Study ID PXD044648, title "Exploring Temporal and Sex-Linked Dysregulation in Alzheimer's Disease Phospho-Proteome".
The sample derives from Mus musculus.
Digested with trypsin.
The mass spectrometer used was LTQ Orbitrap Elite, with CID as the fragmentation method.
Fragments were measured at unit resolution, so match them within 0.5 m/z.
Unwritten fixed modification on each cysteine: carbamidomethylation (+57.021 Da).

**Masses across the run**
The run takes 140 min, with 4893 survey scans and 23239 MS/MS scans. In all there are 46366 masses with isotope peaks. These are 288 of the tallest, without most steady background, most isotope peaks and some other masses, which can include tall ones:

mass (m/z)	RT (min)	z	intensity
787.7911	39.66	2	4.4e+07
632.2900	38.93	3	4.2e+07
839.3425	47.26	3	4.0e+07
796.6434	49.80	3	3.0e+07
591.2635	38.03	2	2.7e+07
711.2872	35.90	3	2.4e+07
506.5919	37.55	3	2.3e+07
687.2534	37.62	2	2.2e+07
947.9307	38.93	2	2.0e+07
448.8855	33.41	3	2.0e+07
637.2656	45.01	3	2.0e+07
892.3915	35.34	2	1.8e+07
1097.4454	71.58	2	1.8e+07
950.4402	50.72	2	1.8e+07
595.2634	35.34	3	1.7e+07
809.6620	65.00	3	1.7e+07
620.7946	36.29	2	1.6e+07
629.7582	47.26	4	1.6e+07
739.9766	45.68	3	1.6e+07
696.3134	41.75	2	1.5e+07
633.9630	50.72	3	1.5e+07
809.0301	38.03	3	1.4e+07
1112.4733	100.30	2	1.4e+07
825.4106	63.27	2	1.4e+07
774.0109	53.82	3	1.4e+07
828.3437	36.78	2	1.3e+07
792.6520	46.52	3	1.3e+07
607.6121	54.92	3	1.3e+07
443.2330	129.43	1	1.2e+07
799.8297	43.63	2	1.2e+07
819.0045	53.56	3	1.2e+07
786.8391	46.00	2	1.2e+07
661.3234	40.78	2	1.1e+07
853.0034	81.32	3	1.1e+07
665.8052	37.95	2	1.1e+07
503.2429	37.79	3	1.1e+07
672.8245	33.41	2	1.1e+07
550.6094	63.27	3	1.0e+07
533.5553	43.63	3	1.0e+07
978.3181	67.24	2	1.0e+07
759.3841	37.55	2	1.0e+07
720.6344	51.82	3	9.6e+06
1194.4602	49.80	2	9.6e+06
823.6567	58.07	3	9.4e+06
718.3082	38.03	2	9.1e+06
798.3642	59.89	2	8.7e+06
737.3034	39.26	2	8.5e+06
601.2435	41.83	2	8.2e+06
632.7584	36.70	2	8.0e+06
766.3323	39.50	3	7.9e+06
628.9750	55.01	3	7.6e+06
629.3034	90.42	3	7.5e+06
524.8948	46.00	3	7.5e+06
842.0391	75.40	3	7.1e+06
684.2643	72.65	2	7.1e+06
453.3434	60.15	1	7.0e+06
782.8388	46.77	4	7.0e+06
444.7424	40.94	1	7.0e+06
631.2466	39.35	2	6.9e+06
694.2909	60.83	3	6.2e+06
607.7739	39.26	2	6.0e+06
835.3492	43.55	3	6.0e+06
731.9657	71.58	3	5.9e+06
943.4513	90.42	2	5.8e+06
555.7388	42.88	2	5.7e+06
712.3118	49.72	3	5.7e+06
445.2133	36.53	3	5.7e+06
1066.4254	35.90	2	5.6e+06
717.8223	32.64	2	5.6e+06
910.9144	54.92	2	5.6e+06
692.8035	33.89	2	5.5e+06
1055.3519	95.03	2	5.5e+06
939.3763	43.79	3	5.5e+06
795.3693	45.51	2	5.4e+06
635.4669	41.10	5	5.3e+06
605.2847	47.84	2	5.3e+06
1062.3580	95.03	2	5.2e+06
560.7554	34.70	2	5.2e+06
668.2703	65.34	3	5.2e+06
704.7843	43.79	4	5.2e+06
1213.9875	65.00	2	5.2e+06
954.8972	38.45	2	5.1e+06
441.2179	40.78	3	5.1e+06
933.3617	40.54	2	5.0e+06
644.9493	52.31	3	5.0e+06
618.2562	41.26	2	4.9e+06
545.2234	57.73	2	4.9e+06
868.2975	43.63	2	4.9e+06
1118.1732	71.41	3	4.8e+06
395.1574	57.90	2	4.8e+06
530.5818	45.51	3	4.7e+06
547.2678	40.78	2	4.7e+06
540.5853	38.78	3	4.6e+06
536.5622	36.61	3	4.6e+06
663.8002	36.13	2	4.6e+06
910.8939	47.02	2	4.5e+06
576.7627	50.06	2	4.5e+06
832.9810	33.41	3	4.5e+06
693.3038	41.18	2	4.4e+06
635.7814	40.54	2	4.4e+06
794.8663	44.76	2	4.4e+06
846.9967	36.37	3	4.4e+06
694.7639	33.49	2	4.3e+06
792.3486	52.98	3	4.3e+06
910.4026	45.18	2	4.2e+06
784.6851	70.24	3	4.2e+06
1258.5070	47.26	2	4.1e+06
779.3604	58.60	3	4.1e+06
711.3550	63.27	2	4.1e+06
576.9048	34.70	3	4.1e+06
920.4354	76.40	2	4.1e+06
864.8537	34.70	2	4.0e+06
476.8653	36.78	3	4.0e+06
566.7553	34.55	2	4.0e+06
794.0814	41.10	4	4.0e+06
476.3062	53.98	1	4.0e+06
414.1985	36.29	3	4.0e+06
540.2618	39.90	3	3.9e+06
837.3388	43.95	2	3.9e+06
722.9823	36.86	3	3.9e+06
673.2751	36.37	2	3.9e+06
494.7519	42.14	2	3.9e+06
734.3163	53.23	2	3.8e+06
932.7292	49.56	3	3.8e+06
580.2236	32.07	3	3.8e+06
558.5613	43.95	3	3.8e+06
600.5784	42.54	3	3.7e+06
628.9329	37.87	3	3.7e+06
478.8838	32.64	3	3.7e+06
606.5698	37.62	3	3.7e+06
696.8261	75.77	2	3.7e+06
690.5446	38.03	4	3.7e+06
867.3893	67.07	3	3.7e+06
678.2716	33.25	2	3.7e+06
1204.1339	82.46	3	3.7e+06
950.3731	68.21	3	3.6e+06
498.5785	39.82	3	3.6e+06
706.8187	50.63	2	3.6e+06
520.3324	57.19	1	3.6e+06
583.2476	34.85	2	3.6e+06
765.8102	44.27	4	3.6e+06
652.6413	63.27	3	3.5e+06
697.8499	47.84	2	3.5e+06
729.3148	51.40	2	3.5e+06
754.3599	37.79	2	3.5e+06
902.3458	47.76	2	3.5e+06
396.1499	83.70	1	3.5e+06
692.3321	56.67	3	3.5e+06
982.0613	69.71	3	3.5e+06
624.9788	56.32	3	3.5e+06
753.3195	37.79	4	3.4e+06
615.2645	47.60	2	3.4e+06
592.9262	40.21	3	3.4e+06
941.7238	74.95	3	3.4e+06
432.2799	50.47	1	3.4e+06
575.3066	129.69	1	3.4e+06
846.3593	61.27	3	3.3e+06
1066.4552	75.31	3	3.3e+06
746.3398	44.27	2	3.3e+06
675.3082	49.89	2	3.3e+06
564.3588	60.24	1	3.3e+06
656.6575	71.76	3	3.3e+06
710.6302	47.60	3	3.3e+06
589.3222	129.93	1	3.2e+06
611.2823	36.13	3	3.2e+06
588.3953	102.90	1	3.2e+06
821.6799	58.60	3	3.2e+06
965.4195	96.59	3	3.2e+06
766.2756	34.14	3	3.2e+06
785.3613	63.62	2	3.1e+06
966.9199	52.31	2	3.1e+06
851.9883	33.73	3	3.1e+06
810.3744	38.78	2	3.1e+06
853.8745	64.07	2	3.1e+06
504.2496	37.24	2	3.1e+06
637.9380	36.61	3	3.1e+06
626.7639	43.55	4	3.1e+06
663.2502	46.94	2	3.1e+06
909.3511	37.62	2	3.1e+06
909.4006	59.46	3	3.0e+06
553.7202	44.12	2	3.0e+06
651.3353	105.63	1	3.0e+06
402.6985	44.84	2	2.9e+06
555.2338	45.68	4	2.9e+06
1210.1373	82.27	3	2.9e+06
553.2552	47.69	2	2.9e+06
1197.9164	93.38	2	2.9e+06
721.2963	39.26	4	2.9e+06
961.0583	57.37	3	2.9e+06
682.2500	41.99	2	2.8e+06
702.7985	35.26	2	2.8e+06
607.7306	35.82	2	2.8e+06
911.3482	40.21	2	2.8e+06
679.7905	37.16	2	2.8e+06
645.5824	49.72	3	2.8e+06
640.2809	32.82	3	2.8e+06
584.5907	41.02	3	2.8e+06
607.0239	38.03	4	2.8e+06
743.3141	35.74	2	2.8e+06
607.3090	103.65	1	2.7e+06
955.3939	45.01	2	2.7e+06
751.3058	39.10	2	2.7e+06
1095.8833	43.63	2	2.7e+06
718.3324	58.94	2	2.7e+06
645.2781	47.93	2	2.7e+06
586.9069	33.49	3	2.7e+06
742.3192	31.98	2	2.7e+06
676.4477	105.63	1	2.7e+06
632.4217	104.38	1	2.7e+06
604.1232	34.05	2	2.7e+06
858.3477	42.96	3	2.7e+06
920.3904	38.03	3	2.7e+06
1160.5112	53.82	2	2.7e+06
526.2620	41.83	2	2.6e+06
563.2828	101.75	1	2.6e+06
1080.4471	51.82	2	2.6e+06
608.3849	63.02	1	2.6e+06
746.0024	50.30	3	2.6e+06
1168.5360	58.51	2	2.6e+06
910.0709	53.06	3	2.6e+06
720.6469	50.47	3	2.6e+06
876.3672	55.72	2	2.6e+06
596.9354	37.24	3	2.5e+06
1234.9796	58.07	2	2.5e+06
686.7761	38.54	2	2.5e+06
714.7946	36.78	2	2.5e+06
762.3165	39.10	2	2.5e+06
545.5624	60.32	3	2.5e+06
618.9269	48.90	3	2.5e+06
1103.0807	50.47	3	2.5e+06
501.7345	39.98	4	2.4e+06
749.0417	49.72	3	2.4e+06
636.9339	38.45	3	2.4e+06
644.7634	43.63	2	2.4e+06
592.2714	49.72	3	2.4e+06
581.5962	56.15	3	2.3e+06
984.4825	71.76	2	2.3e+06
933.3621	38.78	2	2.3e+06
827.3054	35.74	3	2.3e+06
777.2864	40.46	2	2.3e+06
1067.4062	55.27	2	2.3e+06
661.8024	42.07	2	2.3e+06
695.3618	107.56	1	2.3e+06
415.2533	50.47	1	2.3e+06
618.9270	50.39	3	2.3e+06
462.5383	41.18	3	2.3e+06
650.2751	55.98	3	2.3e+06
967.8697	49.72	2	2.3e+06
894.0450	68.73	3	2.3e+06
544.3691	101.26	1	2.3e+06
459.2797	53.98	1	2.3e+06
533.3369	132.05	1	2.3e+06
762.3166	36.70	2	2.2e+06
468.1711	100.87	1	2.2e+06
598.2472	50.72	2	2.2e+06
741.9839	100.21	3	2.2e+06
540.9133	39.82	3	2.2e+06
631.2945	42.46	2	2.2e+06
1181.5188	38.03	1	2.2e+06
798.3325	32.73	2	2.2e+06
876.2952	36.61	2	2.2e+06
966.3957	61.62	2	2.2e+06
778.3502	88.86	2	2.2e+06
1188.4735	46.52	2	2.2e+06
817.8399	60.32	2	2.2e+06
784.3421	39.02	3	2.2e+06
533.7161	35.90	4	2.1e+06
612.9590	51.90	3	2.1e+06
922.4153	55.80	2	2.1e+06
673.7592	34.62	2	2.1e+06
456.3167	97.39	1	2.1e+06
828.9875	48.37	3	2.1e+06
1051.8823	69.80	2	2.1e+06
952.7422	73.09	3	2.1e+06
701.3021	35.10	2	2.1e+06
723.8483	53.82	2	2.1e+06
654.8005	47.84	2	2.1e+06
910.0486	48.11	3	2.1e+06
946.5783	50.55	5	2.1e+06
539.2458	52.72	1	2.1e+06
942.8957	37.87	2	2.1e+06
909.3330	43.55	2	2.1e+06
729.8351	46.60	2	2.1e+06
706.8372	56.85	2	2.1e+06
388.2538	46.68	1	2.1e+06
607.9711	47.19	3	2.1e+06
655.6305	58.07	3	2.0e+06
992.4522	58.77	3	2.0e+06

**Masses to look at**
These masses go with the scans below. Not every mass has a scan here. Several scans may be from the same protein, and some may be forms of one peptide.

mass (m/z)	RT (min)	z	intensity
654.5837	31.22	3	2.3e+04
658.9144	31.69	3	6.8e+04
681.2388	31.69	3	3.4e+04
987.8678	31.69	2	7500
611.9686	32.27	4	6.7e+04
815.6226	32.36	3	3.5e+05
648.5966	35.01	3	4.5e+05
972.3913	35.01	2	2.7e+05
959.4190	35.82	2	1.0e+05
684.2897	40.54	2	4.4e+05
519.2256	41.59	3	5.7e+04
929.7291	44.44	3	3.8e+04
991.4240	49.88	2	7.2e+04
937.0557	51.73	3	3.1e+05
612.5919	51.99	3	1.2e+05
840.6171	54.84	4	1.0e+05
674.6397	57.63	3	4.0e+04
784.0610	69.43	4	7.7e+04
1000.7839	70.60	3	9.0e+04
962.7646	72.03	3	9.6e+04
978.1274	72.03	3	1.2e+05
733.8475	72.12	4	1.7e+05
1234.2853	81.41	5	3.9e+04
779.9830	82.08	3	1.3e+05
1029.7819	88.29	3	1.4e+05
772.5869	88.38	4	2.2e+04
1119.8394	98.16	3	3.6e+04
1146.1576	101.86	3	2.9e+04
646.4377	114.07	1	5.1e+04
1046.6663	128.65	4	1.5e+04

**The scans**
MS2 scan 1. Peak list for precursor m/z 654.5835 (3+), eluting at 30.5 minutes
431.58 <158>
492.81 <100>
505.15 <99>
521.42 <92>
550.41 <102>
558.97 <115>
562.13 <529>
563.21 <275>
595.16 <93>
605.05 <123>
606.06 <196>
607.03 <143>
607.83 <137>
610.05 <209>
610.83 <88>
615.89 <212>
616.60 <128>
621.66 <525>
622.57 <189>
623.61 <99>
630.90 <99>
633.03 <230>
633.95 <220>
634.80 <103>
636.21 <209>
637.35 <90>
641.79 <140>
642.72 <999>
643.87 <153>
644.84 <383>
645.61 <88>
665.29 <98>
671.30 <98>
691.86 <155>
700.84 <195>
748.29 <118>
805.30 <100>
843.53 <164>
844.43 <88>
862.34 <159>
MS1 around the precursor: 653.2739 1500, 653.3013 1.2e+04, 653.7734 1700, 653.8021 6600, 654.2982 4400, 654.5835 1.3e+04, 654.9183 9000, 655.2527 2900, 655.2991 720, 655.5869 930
Candidate: EEENKSS[Phospho]SEGGDAGNDTR [doubtful]; EEENKS[Phospho]SSEGGDAGNDTR [doubtful]; EEENKSSS[Phospho]EGGDAGNDTR [doubtful]
From: Hepatoma-derived growth factor-related protein 3 (Hdgfl3, Q9JMG7)
Peaks accounted for (top candidate): [(431.58, "y9++"), (505.15, "y4"), (562.13, "y5"), (621.66, "precursor-H3PO4+++"), (665.29, "b12++"), (700.84, "b13++"), (748.29, "y7"), (805.30, "y8"), (862.34, "y9")]

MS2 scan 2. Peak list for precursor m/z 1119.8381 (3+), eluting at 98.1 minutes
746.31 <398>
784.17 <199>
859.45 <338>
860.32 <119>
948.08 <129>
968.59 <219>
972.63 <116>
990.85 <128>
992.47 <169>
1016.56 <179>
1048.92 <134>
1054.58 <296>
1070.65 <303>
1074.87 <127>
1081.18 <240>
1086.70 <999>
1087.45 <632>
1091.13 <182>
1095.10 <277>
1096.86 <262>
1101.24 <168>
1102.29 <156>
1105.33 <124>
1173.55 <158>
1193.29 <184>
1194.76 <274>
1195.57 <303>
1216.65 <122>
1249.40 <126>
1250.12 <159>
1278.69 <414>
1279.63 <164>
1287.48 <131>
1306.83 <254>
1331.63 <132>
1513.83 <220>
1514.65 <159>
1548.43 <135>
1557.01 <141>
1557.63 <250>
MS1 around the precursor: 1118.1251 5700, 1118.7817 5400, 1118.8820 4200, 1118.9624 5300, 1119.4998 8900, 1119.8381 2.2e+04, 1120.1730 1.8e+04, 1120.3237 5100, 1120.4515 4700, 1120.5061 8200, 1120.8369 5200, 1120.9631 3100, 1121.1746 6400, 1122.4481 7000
Candidate: TPGLSQSLALSS[Phospho]DESLDMIDDEILDDGQSPK selected as M+1 [doubtful]; TPGLSQSLALSSDES[Phospho]LDMIDDEILDDGQSPK selected as M+1 [doubtful]; TPGLSQSLALS[Phospho]SDESLDMIDDEILDDGQSPK selected as M+1 [doubtful]; T[Phospho]PGLSQSLALSSDESLDMIDDEILDDGQSPK selected as M+1 [doubtful]
From: Neurabin-1 (Ppp1r9a, Q7TN74)
Peaks accounted for (top candidate): [(746.31, "y7"), (859.45, "y8"), (860.32, "y8 isotope"), (948.08, "b18-H2O++"), (968.59, "b10"), (972.63, "y9"), (1070.65, "b20++"), (1086.70, "precursor-H3PO4+++"), (1193.29, "b22++"), (1216.65, "y11"), (1249.40, "b23++"), (1287.48, "y23++"), (1331.63, "y12"), (1513.83, "b28++"), (1548.43, "b29-H2O++"), (1557.01, "b30-H3PO4++ or b29++")]

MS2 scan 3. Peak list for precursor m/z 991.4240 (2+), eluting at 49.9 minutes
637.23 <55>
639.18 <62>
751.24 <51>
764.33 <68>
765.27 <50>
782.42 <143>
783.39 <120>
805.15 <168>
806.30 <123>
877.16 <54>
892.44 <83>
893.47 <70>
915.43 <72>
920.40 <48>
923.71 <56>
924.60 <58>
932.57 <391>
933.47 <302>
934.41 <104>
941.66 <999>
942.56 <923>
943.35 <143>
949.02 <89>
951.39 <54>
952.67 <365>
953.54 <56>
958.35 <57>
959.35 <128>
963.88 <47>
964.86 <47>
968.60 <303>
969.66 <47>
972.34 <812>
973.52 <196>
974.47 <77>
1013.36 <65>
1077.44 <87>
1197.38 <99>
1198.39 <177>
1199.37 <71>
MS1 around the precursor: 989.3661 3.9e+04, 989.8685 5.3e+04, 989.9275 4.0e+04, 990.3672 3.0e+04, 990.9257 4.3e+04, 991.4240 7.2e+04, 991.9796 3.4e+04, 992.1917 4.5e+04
Candidate: LYDSVSSTDGEDS[Phospho]LERK selected as M+1 [tentative]; LYDSVSS[Phospho]TDGEDSLERK selected as M+1 [doubtful]
From: Neurabin-1 (Ppp1r9a, Q7TN74), if the peptide is right
Peaks accounted for (top candidate): [(637.23, "a6"), (915.43, "y8-H3PO4"), (941.66, "precursor-H3PO4++"), (968.60, "b9"), (969.66, "b9 isotope"), (1013.36, "y8")]

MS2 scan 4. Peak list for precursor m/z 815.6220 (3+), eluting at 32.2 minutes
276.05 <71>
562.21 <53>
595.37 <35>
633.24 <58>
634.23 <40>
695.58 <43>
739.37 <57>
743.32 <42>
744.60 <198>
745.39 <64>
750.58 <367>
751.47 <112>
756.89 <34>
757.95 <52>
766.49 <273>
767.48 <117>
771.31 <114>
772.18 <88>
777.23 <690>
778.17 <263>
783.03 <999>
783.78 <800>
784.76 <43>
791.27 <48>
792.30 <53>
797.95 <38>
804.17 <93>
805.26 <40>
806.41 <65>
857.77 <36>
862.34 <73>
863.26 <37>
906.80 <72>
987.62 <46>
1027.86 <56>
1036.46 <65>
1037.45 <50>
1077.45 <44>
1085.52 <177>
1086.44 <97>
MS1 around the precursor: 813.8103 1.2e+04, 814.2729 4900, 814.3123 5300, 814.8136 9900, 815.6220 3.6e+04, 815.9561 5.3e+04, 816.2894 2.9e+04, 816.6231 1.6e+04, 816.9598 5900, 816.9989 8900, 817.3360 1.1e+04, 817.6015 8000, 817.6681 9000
Candidate: DCKEEENKS[Phospho]SS[Phospho]EGGDAGNDTR [doubtful]; DCKEEENKSS[Phospho]S[Phospho]EGGDAGNDTR [doubtful]; DCKEEENKS[Phospho]S[Phospho]SEGGDAGNDTR [doubtful]
From: Hepatoma-derived growth factor-related protein 3 (Hdgfl3, Q9JMG7)
Peaks accounted for (top candidate): [(562.21, "y5"), (633.24, "y6"), (743.32, "b12-H3PO4++"), (744.60, "y20-H3PO4+++"), (777.23, "y20+++"), (783.03, "precursor-H3PO4+++"), (791.27, "b6"), (792.30, "b12++"), (857.77, "b15-H3PO4++"), (862.34, "y9"), (863.26, "y9 isotope"), (906.80, "b15++"), (1027.86, "b18++"), (1085.52, "y19++ or b19++")]

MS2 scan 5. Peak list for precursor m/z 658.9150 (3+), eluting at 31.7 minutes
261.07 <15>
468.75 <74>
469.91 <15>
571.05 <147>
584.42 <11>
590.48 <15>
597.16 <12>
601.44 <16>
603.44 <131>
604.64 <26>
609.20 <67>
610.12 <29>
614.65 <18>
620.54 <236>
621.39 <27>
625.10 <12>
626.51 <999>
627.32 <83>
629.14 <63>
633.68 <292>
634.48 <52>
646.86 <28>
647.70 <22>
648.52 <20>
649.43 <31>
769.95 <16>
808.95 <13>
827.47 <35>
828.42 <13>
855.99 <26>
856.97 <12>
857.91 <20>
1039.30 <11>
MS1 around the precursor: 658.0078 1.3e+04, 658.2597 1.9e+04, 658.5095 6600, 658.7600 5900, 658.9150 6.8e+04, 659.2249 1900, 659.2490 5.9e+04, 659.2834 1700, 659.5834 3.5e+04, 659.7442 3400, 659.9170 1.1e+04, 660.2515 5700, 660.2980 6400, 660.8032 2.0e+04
Candidate: S[Phospho]PGDEDDKDCKEEENK [confident]
From: Hepatoma-derived growth factor-related protein 3 (Hdgfl3, Q9JMG7)
Peaks accounted for: [(468.75, "y7++"), (571.05, "y14+++"), (603.44, "y15+++"), (626.51, "precursor-H3PO4+++"), (827.47, "y13++"), (855.99, "y14++"), (1039.30, "b9")]

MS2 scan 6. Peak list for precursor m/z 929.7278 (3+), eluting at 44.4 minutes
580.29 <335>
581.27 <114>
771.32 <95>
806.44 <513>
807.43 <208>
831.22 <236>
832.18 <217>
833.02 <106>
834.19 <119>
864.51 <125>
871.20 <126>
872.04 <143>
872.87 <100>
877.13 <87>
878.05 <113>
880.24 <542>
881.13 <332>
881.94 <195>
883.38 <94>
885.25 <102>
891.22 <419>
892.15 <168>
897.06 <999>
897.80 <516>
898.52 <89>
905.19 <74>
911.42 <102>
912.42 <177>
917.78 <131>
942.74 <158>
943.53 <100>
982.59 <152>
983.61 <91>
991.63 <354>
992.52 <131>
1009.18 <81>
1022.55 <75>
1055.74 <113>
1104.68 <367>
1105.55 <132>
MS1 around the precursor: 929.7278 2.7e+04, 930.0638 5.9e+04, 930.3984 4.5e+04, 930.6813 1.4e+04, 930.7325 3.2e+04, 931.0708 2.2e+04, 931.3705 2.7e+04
Candidate: SAEPTREPGAEAES[Phospho]GSESEPEPGPGPR [doubtful]; SAEPTREPGAEAESGS[Phospho]ESEPEPGPGPR [doubtful]; S[Phospho]AEPTREPGAEAESGSESEPEPGPGPR [doubtful]; SAEPT[Phospho]REPGAEAESGSESEPEPGPGPR [doubtful]
From: Protein unc-119 homolog A (Unc119, Q9Z2R6)
Peaks accounted for (top candidate): [(580.29, "y6"), (581.27, "y6 isotope"), (771.32, "b7"), (806.44, "y8"), (807.43, "y8 isotope"), (834.19, "y24+++ or b17-H3PO4++"), (878.05, "b18-H3PO4++"), (883.38, "b17++"), (897.06, "precursor-H3PO4+++"), (911.42, "y19-H3PO4++"), (942.74, "b19-H3PO4++"), (982.59, "b19-H2O++"), (991.63, "b19++"), (1009.18, "y20++"), (1022.55, "y10"), (1055.74, "b21-H3PO4++"), (1104.68, "b21++")]

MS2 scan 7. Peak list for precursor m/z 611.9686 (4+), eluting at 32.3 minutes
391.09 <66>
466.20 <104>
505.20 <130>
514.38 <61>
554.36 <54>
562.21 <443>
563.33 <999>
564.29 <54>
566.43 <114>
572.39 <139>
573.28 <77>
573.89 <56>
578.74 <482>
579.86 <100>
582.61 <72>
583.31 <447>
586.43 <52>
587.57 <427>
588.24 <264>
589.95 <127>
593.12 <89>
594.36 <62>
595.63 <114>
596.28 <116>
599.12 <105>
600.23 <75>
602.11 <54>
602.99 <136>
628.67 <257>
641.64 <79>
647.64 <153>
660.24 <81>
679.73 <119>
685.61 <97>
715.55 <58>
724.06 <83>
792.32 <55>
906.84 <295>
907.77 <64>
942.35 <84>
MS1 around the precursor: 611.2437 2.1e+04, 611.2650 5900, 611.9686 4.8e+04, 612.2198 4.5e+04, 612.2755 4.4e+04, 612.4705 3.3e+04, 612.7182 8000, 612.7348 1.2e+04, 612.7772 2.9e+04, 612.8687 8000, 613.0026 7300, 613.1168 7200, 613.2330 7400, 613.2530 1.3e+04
Candidate: DCKEEENKS[Phospho]SS[Phospho]EGGDAGNDTR [doubtful]; DCKEEENKSS[Phospho]S[Phospho]EGGDAGNDTR [doubtful]; DCKEEENKS[Phospho]S[Phospho]SEGGDAGNDTR [doubtful]
From: Hepatoma-derived growth factor-related protein 3 (Hdgfl3, Q9JMG7)
Peaks accounted for (top candidate): [(391.09, "y3"), (505.20, "y4"), (514.38, "y14+++"), (562.21, "y5"), (587.57, "precursor-H3PO4++++"), (595.63, "b10-H3PO4++ or y16+++"), (628.67, "b16+++"), (724.06, "b19+++ or y19+++"), (792.32, "b12++"), (906.84, "b15++"), (942.35, "b16++")]

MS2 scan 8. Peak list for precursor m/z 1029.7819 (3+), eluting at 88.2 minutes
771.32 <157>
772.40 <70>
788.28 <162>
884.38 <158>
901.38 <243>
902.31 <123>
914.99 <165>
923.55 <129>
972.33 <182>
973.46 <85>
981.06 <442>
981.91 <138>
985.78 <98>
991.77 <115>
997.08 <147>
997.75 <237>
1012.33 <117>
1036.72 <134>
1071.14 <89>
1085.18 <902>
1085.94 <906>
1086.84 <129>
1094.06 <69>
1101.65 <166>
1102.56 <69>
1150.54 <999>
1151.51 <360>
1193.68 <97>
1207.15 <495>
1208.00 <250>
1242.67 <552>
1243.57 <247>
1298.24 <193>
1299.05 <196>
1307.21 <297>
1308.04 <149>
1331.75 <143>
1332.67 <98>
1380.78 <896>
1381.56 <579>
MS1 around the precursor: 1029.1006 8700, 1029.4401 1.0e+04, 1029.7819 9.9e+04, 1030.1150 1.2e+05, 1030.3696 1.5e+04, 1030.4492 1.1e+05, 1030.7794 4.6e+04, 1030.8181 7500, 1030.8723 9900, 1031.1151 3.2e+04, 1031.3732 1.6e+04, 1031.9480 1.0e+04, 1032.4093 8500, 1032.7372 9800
Candidate: GGNVFEALIQDDS[Phospho]EEEEEEEENRVLK [fairly confident]
From: ATP-binding cassette sub-family F member 1 (Abcf1, Q6P542)
Peaks accounted for: [(771.32, "b8-NH3"), (772.40, "b8-NH3 isotope"), (788.28, "b8"), (884.38, "b9-NH3"), (901.38, "b9"), (902.31, "b9 isotope"), (914.99, "y14++"), (972.33, "y15++ or b17++"), (981.06, "y16-H3PO4++"), (997.08, "precursor-H3PO4+++"), (1036.72, "b18++"), (1094.06, "y17++"), (1150.54, "y18++"), (1193.68, "y20-H3PO4++"), (1207.15, "y19++"), (1242.67, "y20++"), (1298.24, "y21-H2O++"), (1307.21, "y21++"), (1331.75, "y22-H3PO4++"), (1380.78, "y22++")]

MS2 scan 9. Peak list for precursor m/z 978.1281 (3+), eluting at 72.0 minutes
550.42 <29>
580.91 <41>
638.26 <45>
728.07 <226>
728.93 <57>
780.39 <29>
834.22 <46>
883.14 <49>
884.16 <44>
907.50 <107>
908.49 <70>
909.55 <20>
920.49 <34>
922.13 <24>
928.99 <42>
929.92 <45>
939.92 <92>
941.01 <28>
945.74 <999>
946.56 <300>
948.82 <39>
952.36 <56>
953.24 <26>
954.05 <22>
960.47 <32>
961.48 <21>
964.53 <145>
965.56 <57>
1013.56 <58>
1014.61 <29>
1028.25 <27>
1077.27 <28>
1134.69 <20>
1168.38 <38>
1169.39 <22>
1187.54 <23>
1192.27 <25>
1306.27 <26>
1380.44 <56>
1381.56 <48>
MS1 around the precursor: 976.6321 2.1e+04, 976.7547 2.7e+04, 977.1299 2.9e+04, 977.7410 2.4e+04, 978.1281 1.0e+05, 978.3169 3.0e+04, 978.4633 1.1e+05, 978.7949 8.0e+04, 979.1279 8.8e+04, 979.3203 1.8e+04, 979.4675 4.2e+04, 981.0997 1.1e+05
Candidate: VARPQILEPRPQS[Phospho]PDLCDDDVEFR [fairly confident]
From: Septin-4 (Septin4, P28661)
Peaks accounted for: [(550.42, "y4"), (580.91, "b10++"), (728.07, "b13-H3PO4++"), (780.39, "y6"), (834.22, "b15-H3PO4++"), (883.14, "b15++"), (907.50, "b8"), (908.49, "b8 isotope"), (939.92, "b16++"), (945.74, "precursor-H3PO4+++"), (964.53, "y16-H3PO4++"), (1013.56, "y16++"), (1028.25, "b18-H3PO4++"), (1168.38, "y9"), (1169.39, "y9 isotope"), (1306.27, "b22++"), (1380.44, "y11")]

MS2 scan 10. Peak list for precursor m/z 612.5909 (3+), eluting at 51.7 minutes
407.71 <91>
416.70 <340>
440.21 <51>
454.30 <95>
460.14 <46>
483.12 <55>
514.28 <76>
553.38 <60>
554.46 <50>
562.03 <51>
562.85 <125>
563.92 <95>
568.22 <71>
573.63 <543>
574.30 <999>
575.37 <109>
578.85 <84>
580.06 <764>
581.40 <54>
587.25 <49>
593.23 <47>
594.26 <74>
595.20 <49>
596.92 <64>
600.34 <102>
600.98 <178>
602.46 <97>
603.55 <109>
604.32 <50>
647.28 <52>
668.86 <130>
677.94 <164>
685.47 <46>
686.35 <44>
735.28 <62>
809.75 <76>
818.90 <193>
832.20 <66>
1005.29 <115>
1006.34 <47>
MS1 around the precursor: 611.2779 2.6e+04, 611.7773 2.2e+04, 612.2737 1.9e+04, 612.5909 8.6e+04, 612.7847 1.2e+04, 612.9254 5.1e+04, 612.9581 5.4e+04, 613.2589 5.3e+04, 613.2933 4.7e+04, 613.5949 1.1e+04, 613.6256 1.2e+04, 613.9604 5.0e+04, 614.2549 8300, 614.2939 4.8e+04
Candidate: SPSPPPDGS[Phospho]PAAT[Phospho]PEIR [tentative]; S[Phospho]PSPPPDGS[Phospho]PAATPEIR [doubtful]; SPS[Phospho]PPPDGS[Phospho]PAATPEIR [doubtful]
From: Myc box-dependent-interacting protein 1 (Bin1, O08539), if the peptide is right
Peaks accounted for (top candidate): [(514.28, "y4"), (580.06, "precursor-H3PO4+++"), (677.94, "b7 or y5-NH3"), (735.28, "b8")]

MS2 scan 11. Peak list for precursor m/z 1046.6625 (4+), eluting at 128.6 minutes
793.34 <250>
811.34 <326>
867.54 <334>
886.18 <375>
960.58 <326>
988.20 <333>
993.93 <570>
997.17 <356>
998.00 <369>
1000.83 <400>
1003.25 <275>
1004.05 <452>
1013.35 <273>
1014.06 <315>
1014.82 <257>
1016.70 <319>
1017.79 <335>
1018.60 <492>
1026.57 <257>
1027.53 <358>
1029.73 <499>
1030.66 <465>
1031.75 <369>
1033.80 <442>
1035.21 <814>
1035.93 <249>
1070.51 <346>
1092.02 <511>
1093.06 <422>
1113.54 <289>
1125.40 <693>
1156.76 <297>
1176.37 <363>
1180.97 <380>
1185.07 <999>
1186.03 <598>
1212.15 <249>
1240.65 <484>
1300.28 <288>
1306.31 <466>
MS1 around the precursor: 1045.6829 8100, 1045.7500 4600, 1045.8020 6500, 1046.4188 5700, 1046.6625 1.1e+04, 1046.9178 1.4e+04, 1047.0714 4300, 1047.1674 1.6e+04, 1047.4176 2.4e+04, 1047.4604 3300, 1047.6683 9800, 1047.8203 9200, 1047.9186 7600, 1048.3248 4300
Candidate: not identified

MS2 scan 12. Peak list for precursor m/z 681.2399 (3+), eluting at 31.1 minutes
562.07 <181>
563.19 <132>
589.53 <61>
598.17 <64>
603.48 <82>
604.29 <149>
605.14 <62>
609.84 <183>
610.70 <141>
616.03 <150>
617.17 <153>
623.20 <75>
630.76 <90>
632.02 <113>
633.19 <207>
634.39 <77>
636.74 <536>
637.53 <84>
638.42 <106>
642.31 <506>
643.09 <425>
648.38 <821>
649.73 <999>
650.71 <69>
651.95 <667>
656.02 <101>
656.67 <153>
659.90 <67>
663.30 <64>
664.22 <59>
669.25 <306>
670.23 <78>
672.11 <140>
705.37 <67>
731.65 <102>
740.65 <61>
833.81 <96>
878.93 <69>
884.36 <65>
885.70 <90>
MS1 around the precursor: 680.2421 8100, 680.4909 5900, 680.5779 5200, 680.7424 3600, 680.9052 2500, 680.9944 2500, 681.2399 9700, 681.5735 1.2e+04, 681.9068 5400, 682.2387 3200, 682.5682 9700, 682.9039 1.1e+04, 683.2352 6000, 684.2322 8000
Candidate: EEENKS[Phospho]SS[Phospho]EGGDAGNDTR [doubtful]; EEENKSS[Phospho]S[Phospho]EGGDAGNDTR [doubtful]; EEENKSSS[Phospho]EGGDAGNDT[Phospho]R [doubtful]; EEENKS[Phospho]S[Phospho]SEGGDAGNDTR [doubtful]
From: Hepatoma-derived growth factor-related protein 3 (Hdgfl3, Q9JMG7), if the peptide is right
Peaks accounted for (top candidate): [(562.07, "y5"), (623.20, "y12++"), (633.19, "y6"), (705.37, "b12++"), (740.65, "b13++")]

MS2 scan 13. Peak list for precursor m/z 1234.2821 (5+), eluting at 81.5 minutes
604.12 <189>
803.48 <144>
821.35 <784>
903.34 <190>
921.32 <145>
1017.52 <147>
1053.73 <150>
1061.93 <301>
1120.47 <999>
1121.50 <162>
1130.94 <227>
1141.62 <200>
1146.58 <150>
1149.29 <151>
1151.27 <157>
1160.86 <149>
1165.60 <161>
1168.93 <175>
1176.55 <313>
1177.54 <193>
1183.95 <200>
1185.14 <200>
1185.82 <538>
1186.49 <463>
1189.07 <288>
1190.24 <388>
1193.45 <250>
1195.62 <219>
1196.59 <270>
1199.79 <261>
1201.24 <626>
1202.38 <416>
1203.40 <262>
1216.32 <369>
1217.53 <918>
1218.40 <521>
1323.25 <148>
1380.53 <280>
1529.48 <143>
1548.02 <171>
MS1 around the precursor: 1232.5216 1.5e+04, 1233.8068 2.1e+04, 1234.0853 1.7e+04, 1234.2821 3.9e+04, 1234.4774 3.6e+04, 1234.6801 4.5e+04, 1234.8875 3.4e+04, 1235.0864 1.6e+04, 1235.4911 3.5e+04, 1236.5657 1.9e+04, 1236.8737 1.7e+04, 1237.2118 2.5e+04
Candidate: unidentified

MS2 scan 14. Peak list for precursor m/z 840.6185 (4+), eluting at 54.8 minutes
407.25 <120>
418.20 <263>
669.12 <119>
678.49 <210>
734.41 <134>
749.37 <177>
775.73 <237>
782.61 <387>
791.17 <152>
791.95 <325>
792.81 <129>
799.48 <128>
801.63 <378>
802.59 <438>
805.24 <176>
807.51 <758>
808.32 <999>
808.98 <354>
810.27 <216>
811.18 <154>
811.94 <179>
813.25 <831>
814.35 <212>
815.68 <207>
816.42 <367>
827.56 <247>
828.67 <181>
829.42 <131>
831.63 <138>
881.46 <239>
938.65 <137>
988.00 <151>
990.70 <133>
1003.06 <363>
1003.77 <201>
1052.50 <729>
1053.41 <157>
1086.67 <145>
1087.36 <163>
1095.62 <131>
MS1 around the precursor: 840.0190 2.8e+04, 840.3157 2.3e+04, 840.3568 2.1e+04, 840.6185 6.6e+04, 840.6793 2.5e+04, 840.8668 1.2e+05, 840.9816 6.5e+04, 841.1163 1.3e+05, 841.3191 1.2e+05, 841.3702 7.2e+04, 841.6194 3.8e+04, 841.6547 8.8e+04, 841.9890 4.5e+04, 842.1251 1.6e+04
Candidate: TEDERITN[Deamidated]HEDGS[Phospho]PVNEPNETTPLTEPEK [doubtful]; TEDERITNHEDGS[Phospho]PVN[Deamidated]EPNETTPLTEPEK [doubtful]
From: Neural cell adhesion molecule 2 (Ncam2, O35136), if the peptide is right
Peaks accounted for (top candidate): [(407.25, "y7++"), (678.49, "y12++"), (734.41, "b13-H3PO4++"), (782.61, "b20+++ or b14-H3PO4++"), (813.25, "y7"), (814.35, "y7 isotope"), (816.42, "precursor-H3PO4++++"), (881.46, "b15++"), (938.65, "b16++"), (1003.06, "b17++")]

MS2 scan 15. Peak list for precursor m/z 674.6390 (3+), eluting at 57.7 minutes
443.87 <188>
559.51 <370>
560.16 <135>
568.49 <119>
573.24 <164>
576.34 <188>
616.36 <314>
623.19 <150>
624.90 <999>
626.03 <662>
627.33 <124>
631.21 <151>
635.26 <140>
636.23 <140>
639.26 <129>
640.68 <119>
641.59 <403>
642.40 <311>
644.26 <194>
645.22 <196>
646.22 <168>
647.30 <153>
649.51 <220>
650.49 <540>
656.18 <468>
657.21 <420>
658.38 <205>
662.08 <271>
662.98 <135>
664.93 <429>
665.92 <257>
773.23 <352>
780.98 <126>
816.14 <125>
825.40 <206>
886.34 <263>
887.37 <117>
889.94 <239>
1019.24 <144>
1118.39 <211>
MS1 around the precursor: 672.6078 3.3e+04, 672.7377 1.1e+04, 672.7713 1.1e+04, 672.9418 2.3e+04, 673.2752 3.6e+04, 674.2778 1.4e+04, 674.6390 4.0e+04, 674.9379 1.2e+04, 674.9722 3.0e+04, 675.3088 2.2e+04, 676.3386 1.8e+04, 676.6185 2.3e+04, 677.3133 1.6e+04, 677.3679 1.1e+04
Candidate: EQTRT[Phospho]PDEVLEAEAEPK [leaning]; EQT[Phospho]RTPDEVLEAEAEPK [doubtful]
From: Eukaryotic translation initiation factor 4 gamma 3 (Eif4g3, Q80XI3)
Peaks accounted for (top candidate): [(443.87, "y8++"), (568.49, "b9++"), (573.24, "y5"), (576.34, "b10-H3PO4++"), (616.36, "b10-H2O++"), (640.68, "b11-H3PO4++"), (641.59, "precursor-H3PO4+++"), (644.26, "y6"), (773.23, "y7"), (780.98, "b13-H2O++"), (825.40, "b14++"), (886.34, "y8"), (887.37, "y8 isotope"), (889.94, "b15++"), (1019.24, "b8-H2O"), (1118.39, "b9-H2O")]

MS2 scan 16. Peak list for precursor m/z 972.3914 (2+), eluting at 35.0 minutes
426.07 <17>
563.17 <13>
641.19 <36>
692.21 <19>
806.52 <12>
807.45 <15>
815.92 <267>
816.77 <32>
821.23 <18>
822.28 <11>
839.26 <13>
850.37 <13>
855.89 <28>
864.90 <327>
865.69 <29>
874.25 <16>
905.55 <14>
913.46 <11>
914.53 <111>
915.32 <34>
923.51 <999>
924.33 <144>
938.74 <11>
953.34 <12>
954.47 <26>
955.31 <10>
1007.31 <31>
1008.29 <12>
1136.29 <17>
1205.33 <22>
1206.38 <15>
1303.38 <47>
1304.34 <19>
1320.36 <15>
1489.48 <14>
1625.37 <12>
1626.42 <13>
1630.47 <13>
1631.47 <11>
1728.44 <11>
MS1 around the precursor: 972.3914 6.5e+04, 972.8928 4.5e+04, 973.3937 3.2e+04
Candidate: SKPAAADS[Phospho]EGEEEEDTAK [confident]
From: a variant or close relative of ATP-binding cassette sub-family F member 1 (Abcf1, Q6P542)
Peaks accounted for: [(563.17, "y5"), (641.19, "b7"), (692.21, "y6"), (815.92, "y16-H3PO4++"), (821.23, "y7"), (822.28, "y7 isotope"), (839.26, "b9-H3PO4"), (855.89, "y16-H2O++"), (864.90, "y16++"), (923.51, "precursor-H3PO4++"), (1007.31, "y9"), (1008.29, "y9 isotope"), (1205.33, "y11-H3PO4"), (1206.38, "y11-H3PO4 isotope"), (1303.38, "y11"), (1304.34, "y11 isotope"), (1320.36, "y12-H3PO4")]

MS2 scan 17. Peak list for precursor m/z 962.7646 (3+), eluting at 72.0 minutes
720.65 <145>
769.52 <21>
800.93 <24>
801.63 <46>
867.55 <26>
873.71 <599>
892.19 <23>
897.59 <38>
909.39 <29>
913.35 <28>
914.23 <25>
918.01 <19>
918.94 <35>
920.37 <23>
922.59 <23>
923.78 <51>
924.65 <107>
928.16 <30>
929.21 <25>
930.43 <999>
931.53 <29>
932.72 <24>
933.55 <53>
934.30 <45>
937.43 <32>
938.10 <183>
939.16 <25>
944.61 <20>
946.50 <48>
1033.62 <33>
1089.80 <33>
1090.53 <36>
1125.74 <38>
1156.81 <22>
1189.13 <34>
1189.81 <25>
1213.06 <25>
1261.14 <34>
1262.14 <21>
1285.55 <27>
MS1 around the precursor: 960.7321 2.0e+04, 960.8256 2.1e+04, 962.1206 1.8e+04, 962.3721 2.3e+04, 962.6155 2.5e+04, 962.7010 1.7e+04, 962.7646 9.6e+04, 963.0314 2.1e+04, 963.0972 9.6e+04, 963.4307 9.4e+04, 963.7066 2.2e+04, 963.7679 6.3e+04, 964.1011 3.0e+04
Candidate: ST[Phospho]PPSSAIDIDATGLDAEENDIPANHR [doubtful]; S[Phospho]TPPSSAIDIDATGLDAEENDIPANHR [doubtful]
From: Voltage-dependent L-type calcium channel subunit beta-2 (Cacnb2, Q8CC27), if the peptide is right
Peaks accounted for (top candidate): [(873.71, "y25+++"), (930.43, "precursor-H3PO4+++"), (1125.74, "y21++"), (1261.14, "y24++")]

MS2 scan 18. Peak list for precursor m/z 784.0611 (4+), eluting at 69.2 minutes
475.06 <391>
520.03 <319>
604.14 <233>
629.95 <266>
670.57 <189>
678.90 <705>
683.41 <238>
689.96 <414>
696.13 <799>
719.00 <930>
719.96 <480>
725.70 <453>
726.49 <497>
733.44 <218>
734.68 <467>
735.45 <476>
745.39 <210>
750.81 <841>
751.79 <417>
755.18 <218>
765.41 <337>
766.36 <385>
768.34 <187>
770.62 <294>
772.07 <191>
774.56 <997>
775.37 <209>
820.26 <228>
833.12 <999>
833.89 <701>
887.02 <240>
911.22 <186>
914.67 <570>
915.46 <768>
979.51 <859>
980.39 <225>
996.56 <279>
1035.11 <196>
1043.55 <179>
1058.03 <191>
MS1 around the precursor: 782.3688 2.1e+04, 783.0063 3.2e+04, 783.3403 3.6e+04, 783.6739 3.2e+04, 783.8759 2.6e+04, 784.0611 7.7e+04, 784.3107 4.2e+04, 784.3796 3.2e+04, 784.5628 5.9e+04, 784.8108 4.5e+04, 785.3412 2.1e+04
Candidate: EGTQASEGY[Phospho]FSQSQEEEFAQSEEPCAK [doubtful]; EGTQAS[Phospho]EGYFSQSQEEEFAQSEEPCAK [doubtful]; EGT[Phospho]QASEGYFSQSQEEEFAQSEEPCAK [doubtful]
From: Drebrin (Dbn1, Q9QXS6), if the peptide is right
Peaks accounted for (top candidate): [(475.06, "y4"), (604.14, "y5"), (683.41, "b12++"), (733.44, "y6"), (768.34, "y13-H2O++"), (820.26, "y7"), (1058.03, "b18++")]

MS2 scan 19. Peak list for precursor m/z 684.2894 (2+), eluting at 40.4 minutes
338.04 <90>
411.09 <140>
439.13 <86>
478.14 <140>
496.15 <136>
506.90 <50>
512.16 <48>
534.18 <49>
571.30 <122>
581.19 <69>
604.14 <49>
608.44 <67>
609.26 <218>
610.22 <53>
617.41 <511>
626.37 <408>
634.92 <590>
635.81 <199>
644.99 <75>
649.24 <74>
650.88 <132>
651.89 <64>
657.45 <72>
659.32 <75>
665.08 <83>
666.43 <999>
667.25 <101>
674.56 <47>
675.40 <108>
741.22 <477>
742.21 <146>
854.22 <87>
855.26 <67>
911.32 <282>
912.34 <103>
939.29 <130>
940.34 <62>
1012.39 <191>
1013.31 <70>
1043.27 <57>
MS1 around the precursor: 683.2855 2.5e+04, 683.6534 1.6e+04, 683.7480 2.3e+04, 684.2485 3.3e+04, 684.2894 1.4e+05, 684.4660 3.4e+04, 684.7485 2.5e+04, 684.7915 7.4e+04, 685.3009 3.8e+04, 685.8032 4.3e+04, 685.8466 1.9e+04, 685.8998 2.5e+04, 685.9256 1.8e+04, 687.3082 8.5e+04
Candidate: EPETGLDNTS[Phospho]PK [confident]
From: Cyclin-G-associated kinase (Gak, Q99KY4)
Peaks accounted for: [(338.04, "b3-H2O"), (411.09, "y3"), (439.13, "b4-H2O"), (496.15, "b5-H2O"), (506.90, "y9++"), (512.16, "y4"), (571.30, "y10++"), (609.26, "b6-H2O"), (626.37, "y5"), (634.92, "precursor-H3PO4++"), (675.40, "precursor-H2O++"), (741.22, "y6"), (854.22, "y7"), (911.32, "y8"), (912.34, "y8 isotope"), (939.29, "b9-H2O"), (1012.39, "y9"), (1013.31, "y9 isotope")]

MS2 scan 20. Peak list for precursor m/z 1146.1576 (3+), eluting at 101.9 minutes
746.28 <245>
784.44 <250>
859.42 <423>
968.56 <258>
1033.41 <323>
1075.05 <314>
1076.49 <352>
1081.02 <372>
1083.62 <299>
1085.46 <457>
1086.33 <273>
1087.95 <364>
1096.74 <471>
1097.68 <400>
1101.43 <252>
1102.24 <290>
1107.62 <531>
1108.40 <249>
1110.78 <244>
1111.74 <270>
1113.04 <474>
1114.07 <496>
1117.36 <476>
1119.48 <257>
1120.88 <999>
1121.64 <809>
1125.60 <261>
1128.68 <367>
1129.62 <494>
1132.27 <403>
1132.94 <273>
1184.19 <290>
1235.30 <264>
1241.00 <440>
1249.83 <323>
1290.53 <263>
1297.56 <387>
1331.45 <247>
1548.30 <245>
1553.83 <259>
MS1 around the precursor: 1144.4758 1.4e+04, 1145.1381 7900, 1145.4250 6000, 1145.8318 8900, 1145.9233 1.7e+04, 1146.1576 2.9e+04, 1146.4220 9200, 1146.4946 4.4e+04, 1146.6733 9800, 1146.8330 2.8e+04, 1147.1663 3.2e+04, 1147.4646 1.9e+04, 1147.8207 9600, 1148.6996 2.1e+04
Candidate: TPGLSQSLALS[Phospho]SDES[Phospho]LDMIDDEILDDGQSPK [doubtful]; TPGLSQSLALS[Phospho]S[Phospho]DESLDMIDDEILDDGQSPK [doubtful]; TPGLSQSLALSS[Phospho]DES[Phospho]LDMIDDEILDDGQSPK [doubtful]; T[Phospho]PGLSQS[Phospho]LALSSDESLDMIDDEILDDGQSPK [doubtful]
From: Neurabin-1 (Ppp1r9a, Q7TN74), if the peptide is right
Peaks accounted for (top candidate): [(746.28, "y7"), (784.44, "b8"), (859.42, "y8"), (968.56, "b10"), (1083.62, "y10-H2O"), (1101.43, "y10"), (1110.78, "b20++"), (1119.48, "b21-H3PO4++"), (1184.19, "b22-H3PO4++"), (1235.30, "y21++"), (1331.45, "y12"), (1548.30, "b29-H3PO4++"), (1553.83, "b28++")]

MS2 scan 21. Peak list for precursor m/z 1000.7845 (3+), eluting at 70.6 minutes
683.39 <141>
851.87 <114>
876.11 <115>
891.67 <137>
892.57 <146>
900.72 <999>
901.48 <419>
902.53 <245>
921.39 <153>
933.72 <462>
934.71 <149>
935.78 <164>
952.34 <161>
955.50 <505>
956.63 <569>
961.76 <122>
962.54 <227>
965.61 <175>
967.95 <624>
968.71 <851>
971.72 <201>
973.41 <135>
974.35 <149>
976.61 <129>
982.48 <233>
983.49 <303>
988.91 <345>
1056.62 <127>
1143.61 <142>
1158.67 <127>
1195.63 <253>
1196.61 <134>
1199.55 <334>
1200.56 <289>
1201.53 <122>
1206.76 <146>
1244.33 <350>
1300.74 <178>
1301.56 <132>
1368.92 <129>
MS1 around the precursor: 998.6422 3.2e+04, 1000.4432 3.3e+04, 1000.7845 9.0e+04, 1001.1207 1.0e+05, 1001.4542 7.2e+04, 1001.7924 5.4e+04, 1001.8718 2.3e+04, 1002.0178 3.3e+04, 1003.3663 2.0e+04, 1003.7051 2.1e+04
Candidate: MAPTPIPTRS[Phospho]PSDSS[Phospho]TASTPIAEQIER [doubtful]; MAPTPIPTRS[Phospho]PSDS[Phospho]STASTPIAEQIER [doubtful]; MAPTPIPTRS[Phospho]PS[Phospho]DSSTASTPIAEQIER [doubtful]; MAPTPIPTRS[Phospho]PSDSST[Phospho]ASTPIAEQIER [doubtful]
From: Drebrin (Dbn1, Q9QXS6), if the peptide is right
Peaks accounted for (top candidate): [(933.72, "y25+++"), (955.50, "y8"), (965.61, "b9"), (967.95, "precursor-H3PO4+++"), (974.35, "b19-H3PO4++"), (1056.62, "y9"), (1143.61, "y10"), (1195.63, "y21++"), (1300.74, "y23++")]

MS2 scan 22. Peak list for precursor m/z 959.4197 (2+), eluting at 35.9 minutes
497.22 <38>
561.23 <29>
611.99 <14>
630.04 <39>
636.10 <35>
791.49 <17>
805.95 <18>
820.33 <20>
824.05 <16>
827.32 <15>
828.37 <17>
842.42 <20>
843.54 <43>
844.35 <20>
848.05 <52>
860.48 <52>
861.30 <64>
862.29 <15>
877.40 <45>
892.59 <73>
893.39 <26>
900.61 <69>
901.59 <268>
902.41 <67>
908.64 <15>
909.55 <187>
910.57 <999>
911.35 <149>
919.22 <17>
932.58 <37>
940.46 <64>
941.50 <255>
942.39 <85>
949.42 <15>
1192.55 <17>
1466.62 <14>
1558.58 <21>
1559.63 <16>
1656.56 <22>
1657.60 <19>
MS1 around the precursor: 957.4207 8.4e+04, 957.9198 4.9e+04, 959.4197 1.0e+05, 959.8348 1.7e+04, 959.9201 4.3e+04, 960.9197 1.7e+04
Candidate: RQS[Phospho]SGSTTNVASTPSDSR [doubtful]; RQSSGSTTNVAST[Phospho]PSDSR [doubtful]; RQSSGS[Phospho]TTNVASTPSDSR [doubtful]; RQSS[Phospho]GSTTNVASTPSDSR [doubtful]
From: CLIP-associating protein 1 (Clasp1, A0A087WQ31), if the peptide is right
Peaks accounted for (top candidate): [(561.23, "y5"), (820.33, "y8"), (901.59, "b9-H3PO4 or y9-H2O"), (910.57, "precursor-H3PO4++"), (1558.58, "b16-H3PO4"), (1559.63, "b16-H3PO4 isotope"), (1656.56, "b16"), (1657.60, "b16 isotope")]

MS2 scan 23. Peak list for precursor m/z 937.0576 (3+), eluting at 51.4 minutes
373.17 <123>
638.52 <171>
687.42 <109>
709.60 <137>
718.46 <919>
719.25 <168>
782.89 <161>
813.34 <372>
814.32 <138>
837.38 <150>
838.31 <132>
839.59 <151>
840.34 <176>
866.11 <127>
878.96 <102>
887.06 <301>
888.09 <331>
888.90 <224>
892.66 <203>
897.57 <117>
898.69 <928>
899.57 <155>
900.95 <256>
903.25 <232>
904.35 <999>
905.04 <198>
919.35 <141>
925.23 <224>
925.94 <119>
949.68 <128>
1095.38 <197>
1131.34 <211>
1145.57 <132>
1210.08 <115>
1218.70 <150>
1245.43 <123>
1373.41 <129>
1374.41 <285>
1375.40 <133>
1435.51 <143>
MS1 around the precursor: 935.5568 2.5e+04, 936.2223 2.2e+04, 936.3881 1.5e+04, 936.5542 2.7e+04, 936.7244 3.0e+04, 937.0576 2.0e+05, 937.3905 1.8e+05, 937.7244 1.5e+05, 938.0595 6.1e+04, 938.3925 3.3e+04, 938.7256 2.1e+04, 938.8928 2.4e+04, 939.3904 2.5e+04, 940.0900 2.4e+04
Candidate: ITNHEDGS[Phospho]PVNEPNETT[Phospho]PLTEPEK selected as M+1 [tentative]; ITNHEDGS[Phospho]PVNEPNET[Phospho]TPLTEPEK selected as M+1 [doubtful]; IT[Phospho]N[Deamidated]HEDGSPVNEPNETT[Phospho]PLTEPEK [doubtful]; IT[Phospho]NHEDGSPVNEPNETT[Phospho]PLTEPEK selected as M+1 [doubtful]
From: Neural cell adhesion molecule 2 (Ncam2, O35136)
Peaks accounted for (top candidate): [(373.17, "y3"), (638.52, "b12-H3PO4++"), (687.42, "b12++"), (718.46, "y12++"), (782.89, "y13++"), (813.34, "y7"), (814.32, "y7 isotope"), (839.59, "y14++"), (898.69, "b16-H2O++"), (904.35, "precursor-H3PO4+++"), (949.68, "b17-H3PO4++"), (1095.38, "y9"), (1218.70, "b21++"), (1373.41, "b12"), (1435.51, "y12")]

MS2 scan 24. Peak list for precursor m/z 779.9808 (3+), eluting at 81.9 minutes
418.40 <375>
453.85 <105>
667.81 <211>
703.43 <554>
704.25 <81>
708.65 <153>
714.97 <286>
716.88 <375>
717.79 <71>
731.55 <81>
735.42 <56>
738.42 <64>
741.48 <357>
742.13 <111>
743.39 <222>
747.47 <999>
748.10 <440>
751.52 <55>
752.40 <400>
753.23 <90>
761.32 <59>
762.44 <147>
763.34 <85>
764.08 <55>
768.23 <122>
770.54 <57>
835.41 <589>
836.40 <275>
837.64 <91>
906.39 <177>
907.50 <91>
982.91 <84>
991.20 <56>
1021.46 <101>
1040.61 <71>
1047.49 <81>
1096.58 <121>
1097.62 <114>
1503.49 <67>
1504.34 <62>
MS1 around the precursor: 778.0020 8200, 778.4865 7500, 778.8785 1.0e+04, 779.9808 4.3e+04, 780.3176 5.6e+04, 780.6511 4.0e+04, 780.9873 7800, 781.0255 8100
Candidate: HYT[Phospho]VGS[Phospho]YDSFDAPSDYIIK [doubtful]; HYTVGS[Phospho]YDS[Phospho]FDAPSDYIIK [doubtful]; HYTVGS[Phospho]Y[Phospho]DSFDAPSDYIIK [doubtful]; HY[Phospho]TVGS[Phospho]YDSFDAPSDYIIK [doubtful]
From: a variant or close relative of SH3 and multiple ankyrin repeat domains protein 1 (Shank1, D3YZU1), if the peptide is right
Peaks accounted for (top candidate): [(418.40, "y7++"), (453.85, "y8++"), (667.81, "b11-H3PO4++"), (703.43, "b12-H3PO4++"), (716.88, "b11++"), (738.42, "y6"), (743.39, "b12-H2O++"), (747.47, "precursor-H3PO4+++"), (751.52, "b13-H3PO4++"), (752.40, "b12++"), (835.41, "y7"), (836.40, "y7 isotope"), (906.39, "y8"), (907.50, "y8 isotope"), (991.20, "b17-H3PO4++"), (1021.46, "y9"), (1047.49, "b18-H3PO4++"), (1096.58, "b18++"), (1503.49, "b12"), (1504.34, "b12 isotope")]

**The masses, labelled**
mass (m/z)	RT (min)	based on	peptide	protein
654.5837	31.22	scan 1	EEENKSS[Phospho]SEGGDAGNDTR (site uncertain)	Hdgfl3
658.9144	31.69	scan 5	S[Phospho]PGDEDDKDCKEEENK	Hdgfl3
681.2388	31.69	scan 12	EEENKS[Phospho]SS[Phospho]EGGDAGNDTR (only a guess)	Hdgfl3, if the peptide is right
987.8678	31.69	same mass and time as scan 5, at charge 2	S[Phospho]PGDEDDKDCKEEENK	Hdgfl3
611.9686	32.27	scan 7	DCKEEENKS[Phospho]SS[Phospho]EGGDAGNDTR (site uncertain)	Hdgfl3
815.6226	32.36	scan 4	DCKEEENKS[Phospho]SS[Phospho]EGGDAGNDTR (site uncertain)	Hdgfl3
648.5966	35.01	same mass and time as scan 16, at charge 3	SKPAAADS[Phospho]EGEEEEDTAK	a variant or close relative of Abcf1
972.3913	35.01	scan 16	SKPAAADS[Phospho]EGEEEEDTAK	a variant or close relative of Abcf1
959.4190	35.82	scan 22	RQS[Phospho]SGSTTNVASTPSDSR (only a guess)	Clasp1, if the peptide is right
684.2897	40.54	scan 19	EPETGLDNTS[Phospho]PK	Gak
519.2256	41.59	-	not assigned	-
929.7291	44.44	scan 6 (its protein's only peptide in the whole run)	SAEPTREPGAEAES[Phospho]GSESEPEPGPGPR (site uncertain)	Unc119 (rests on one peptide)
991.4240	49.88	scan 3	LYDSVSSTDGEDS[Phospho]LERK selected as M+1 (only a guess)	Ppp1r9a, if the peptide is right
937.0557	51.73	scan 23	ITNHEDGS[Phospho]PVNEPNETT[Phospho]PLTEPEK selected as M+1 (modification uncertain)	Ncam2
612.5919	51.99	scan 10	SPSPPPDGS[Phospho]PAAT[Phospho]PEIR (uncertain)	Bin1, if the peptide is right
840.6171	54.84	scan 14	TEDERITN[Deamidated]HEDGS[Phospho]PVNEPNETTPLTEPEK (only a guess)	Ncam2, if the peptide is right
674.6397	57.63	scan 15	EQTRT[Phospho]PDEVLEAEAEPK (site uncertain)	Eif4g3
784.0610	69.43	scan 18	EGTQASEGY[Phospho]FSQSQEEEFAQSEEPCAK (only a guess)	Dbn1, if the peptide is right
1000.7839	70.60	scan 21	MAPTPIPTRS[Phospho]PSDSS[Phospho]TASTPIAEQIER (only a guess)	Dbn1, if the peptide is right
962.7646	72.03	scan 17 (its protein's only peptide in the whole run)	ST[Phospho]PPSSAIDIDATGLDAEENDIPANHR (only a guess)	Cacnb2, if the peptide is right (rests on one peptide)
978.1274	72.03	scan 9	VARPQILEPRPQS[Phospho]PDLCDDDVEFR	Septin4
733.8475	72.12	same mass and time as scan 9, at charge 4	VARPQILEPRPQS[Phospho]PDLCDDDVEFR	Septin4
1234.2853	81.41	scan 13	not assigned	-
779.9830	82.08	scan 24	HYT[Phospho]VGS[Phospho]YDSFDAPSDYIIK (only a guess)	a variant or close relative of Shank1, if the peptide is right
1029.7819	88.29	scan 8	GGNVFEALIQDDS[Phospho]EEEEEEEENRVLK	Abcf1
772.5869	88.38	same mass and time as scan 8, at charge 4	GGNVFEALIQDDS[Phospho]EEEEEEEENRVLK	Abcf1
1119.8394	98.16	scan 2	TPGLSQSLALSS[Phospho]DESLDMIDDEILDDGQSPK selected as M+1 (site uncertain)	Ppp1r9a
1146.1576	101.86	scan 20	TPGLSQSLALS[Phospho]SDES[Phospho]LDMIDDEILDDGQSPK (only a guess)	Ppp1r9a, if the peptide is right
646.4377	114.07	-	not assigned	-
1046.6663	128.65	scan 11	not assigned	-

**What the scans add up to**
- Scans 1, 4, 5 and 7: 3 peptides of Hepatoma-derived growth factor-related protein 3 (Hdgfl3, Q9JMG7). These scans cover residues 161-189 of its 202 residues. Scan 12 may belong here too.
- Scans 8 and 16: 2 peptides of ATP-binding cassette sub-family F member 1 (Abcf1, Q6P542) or of its close relatives.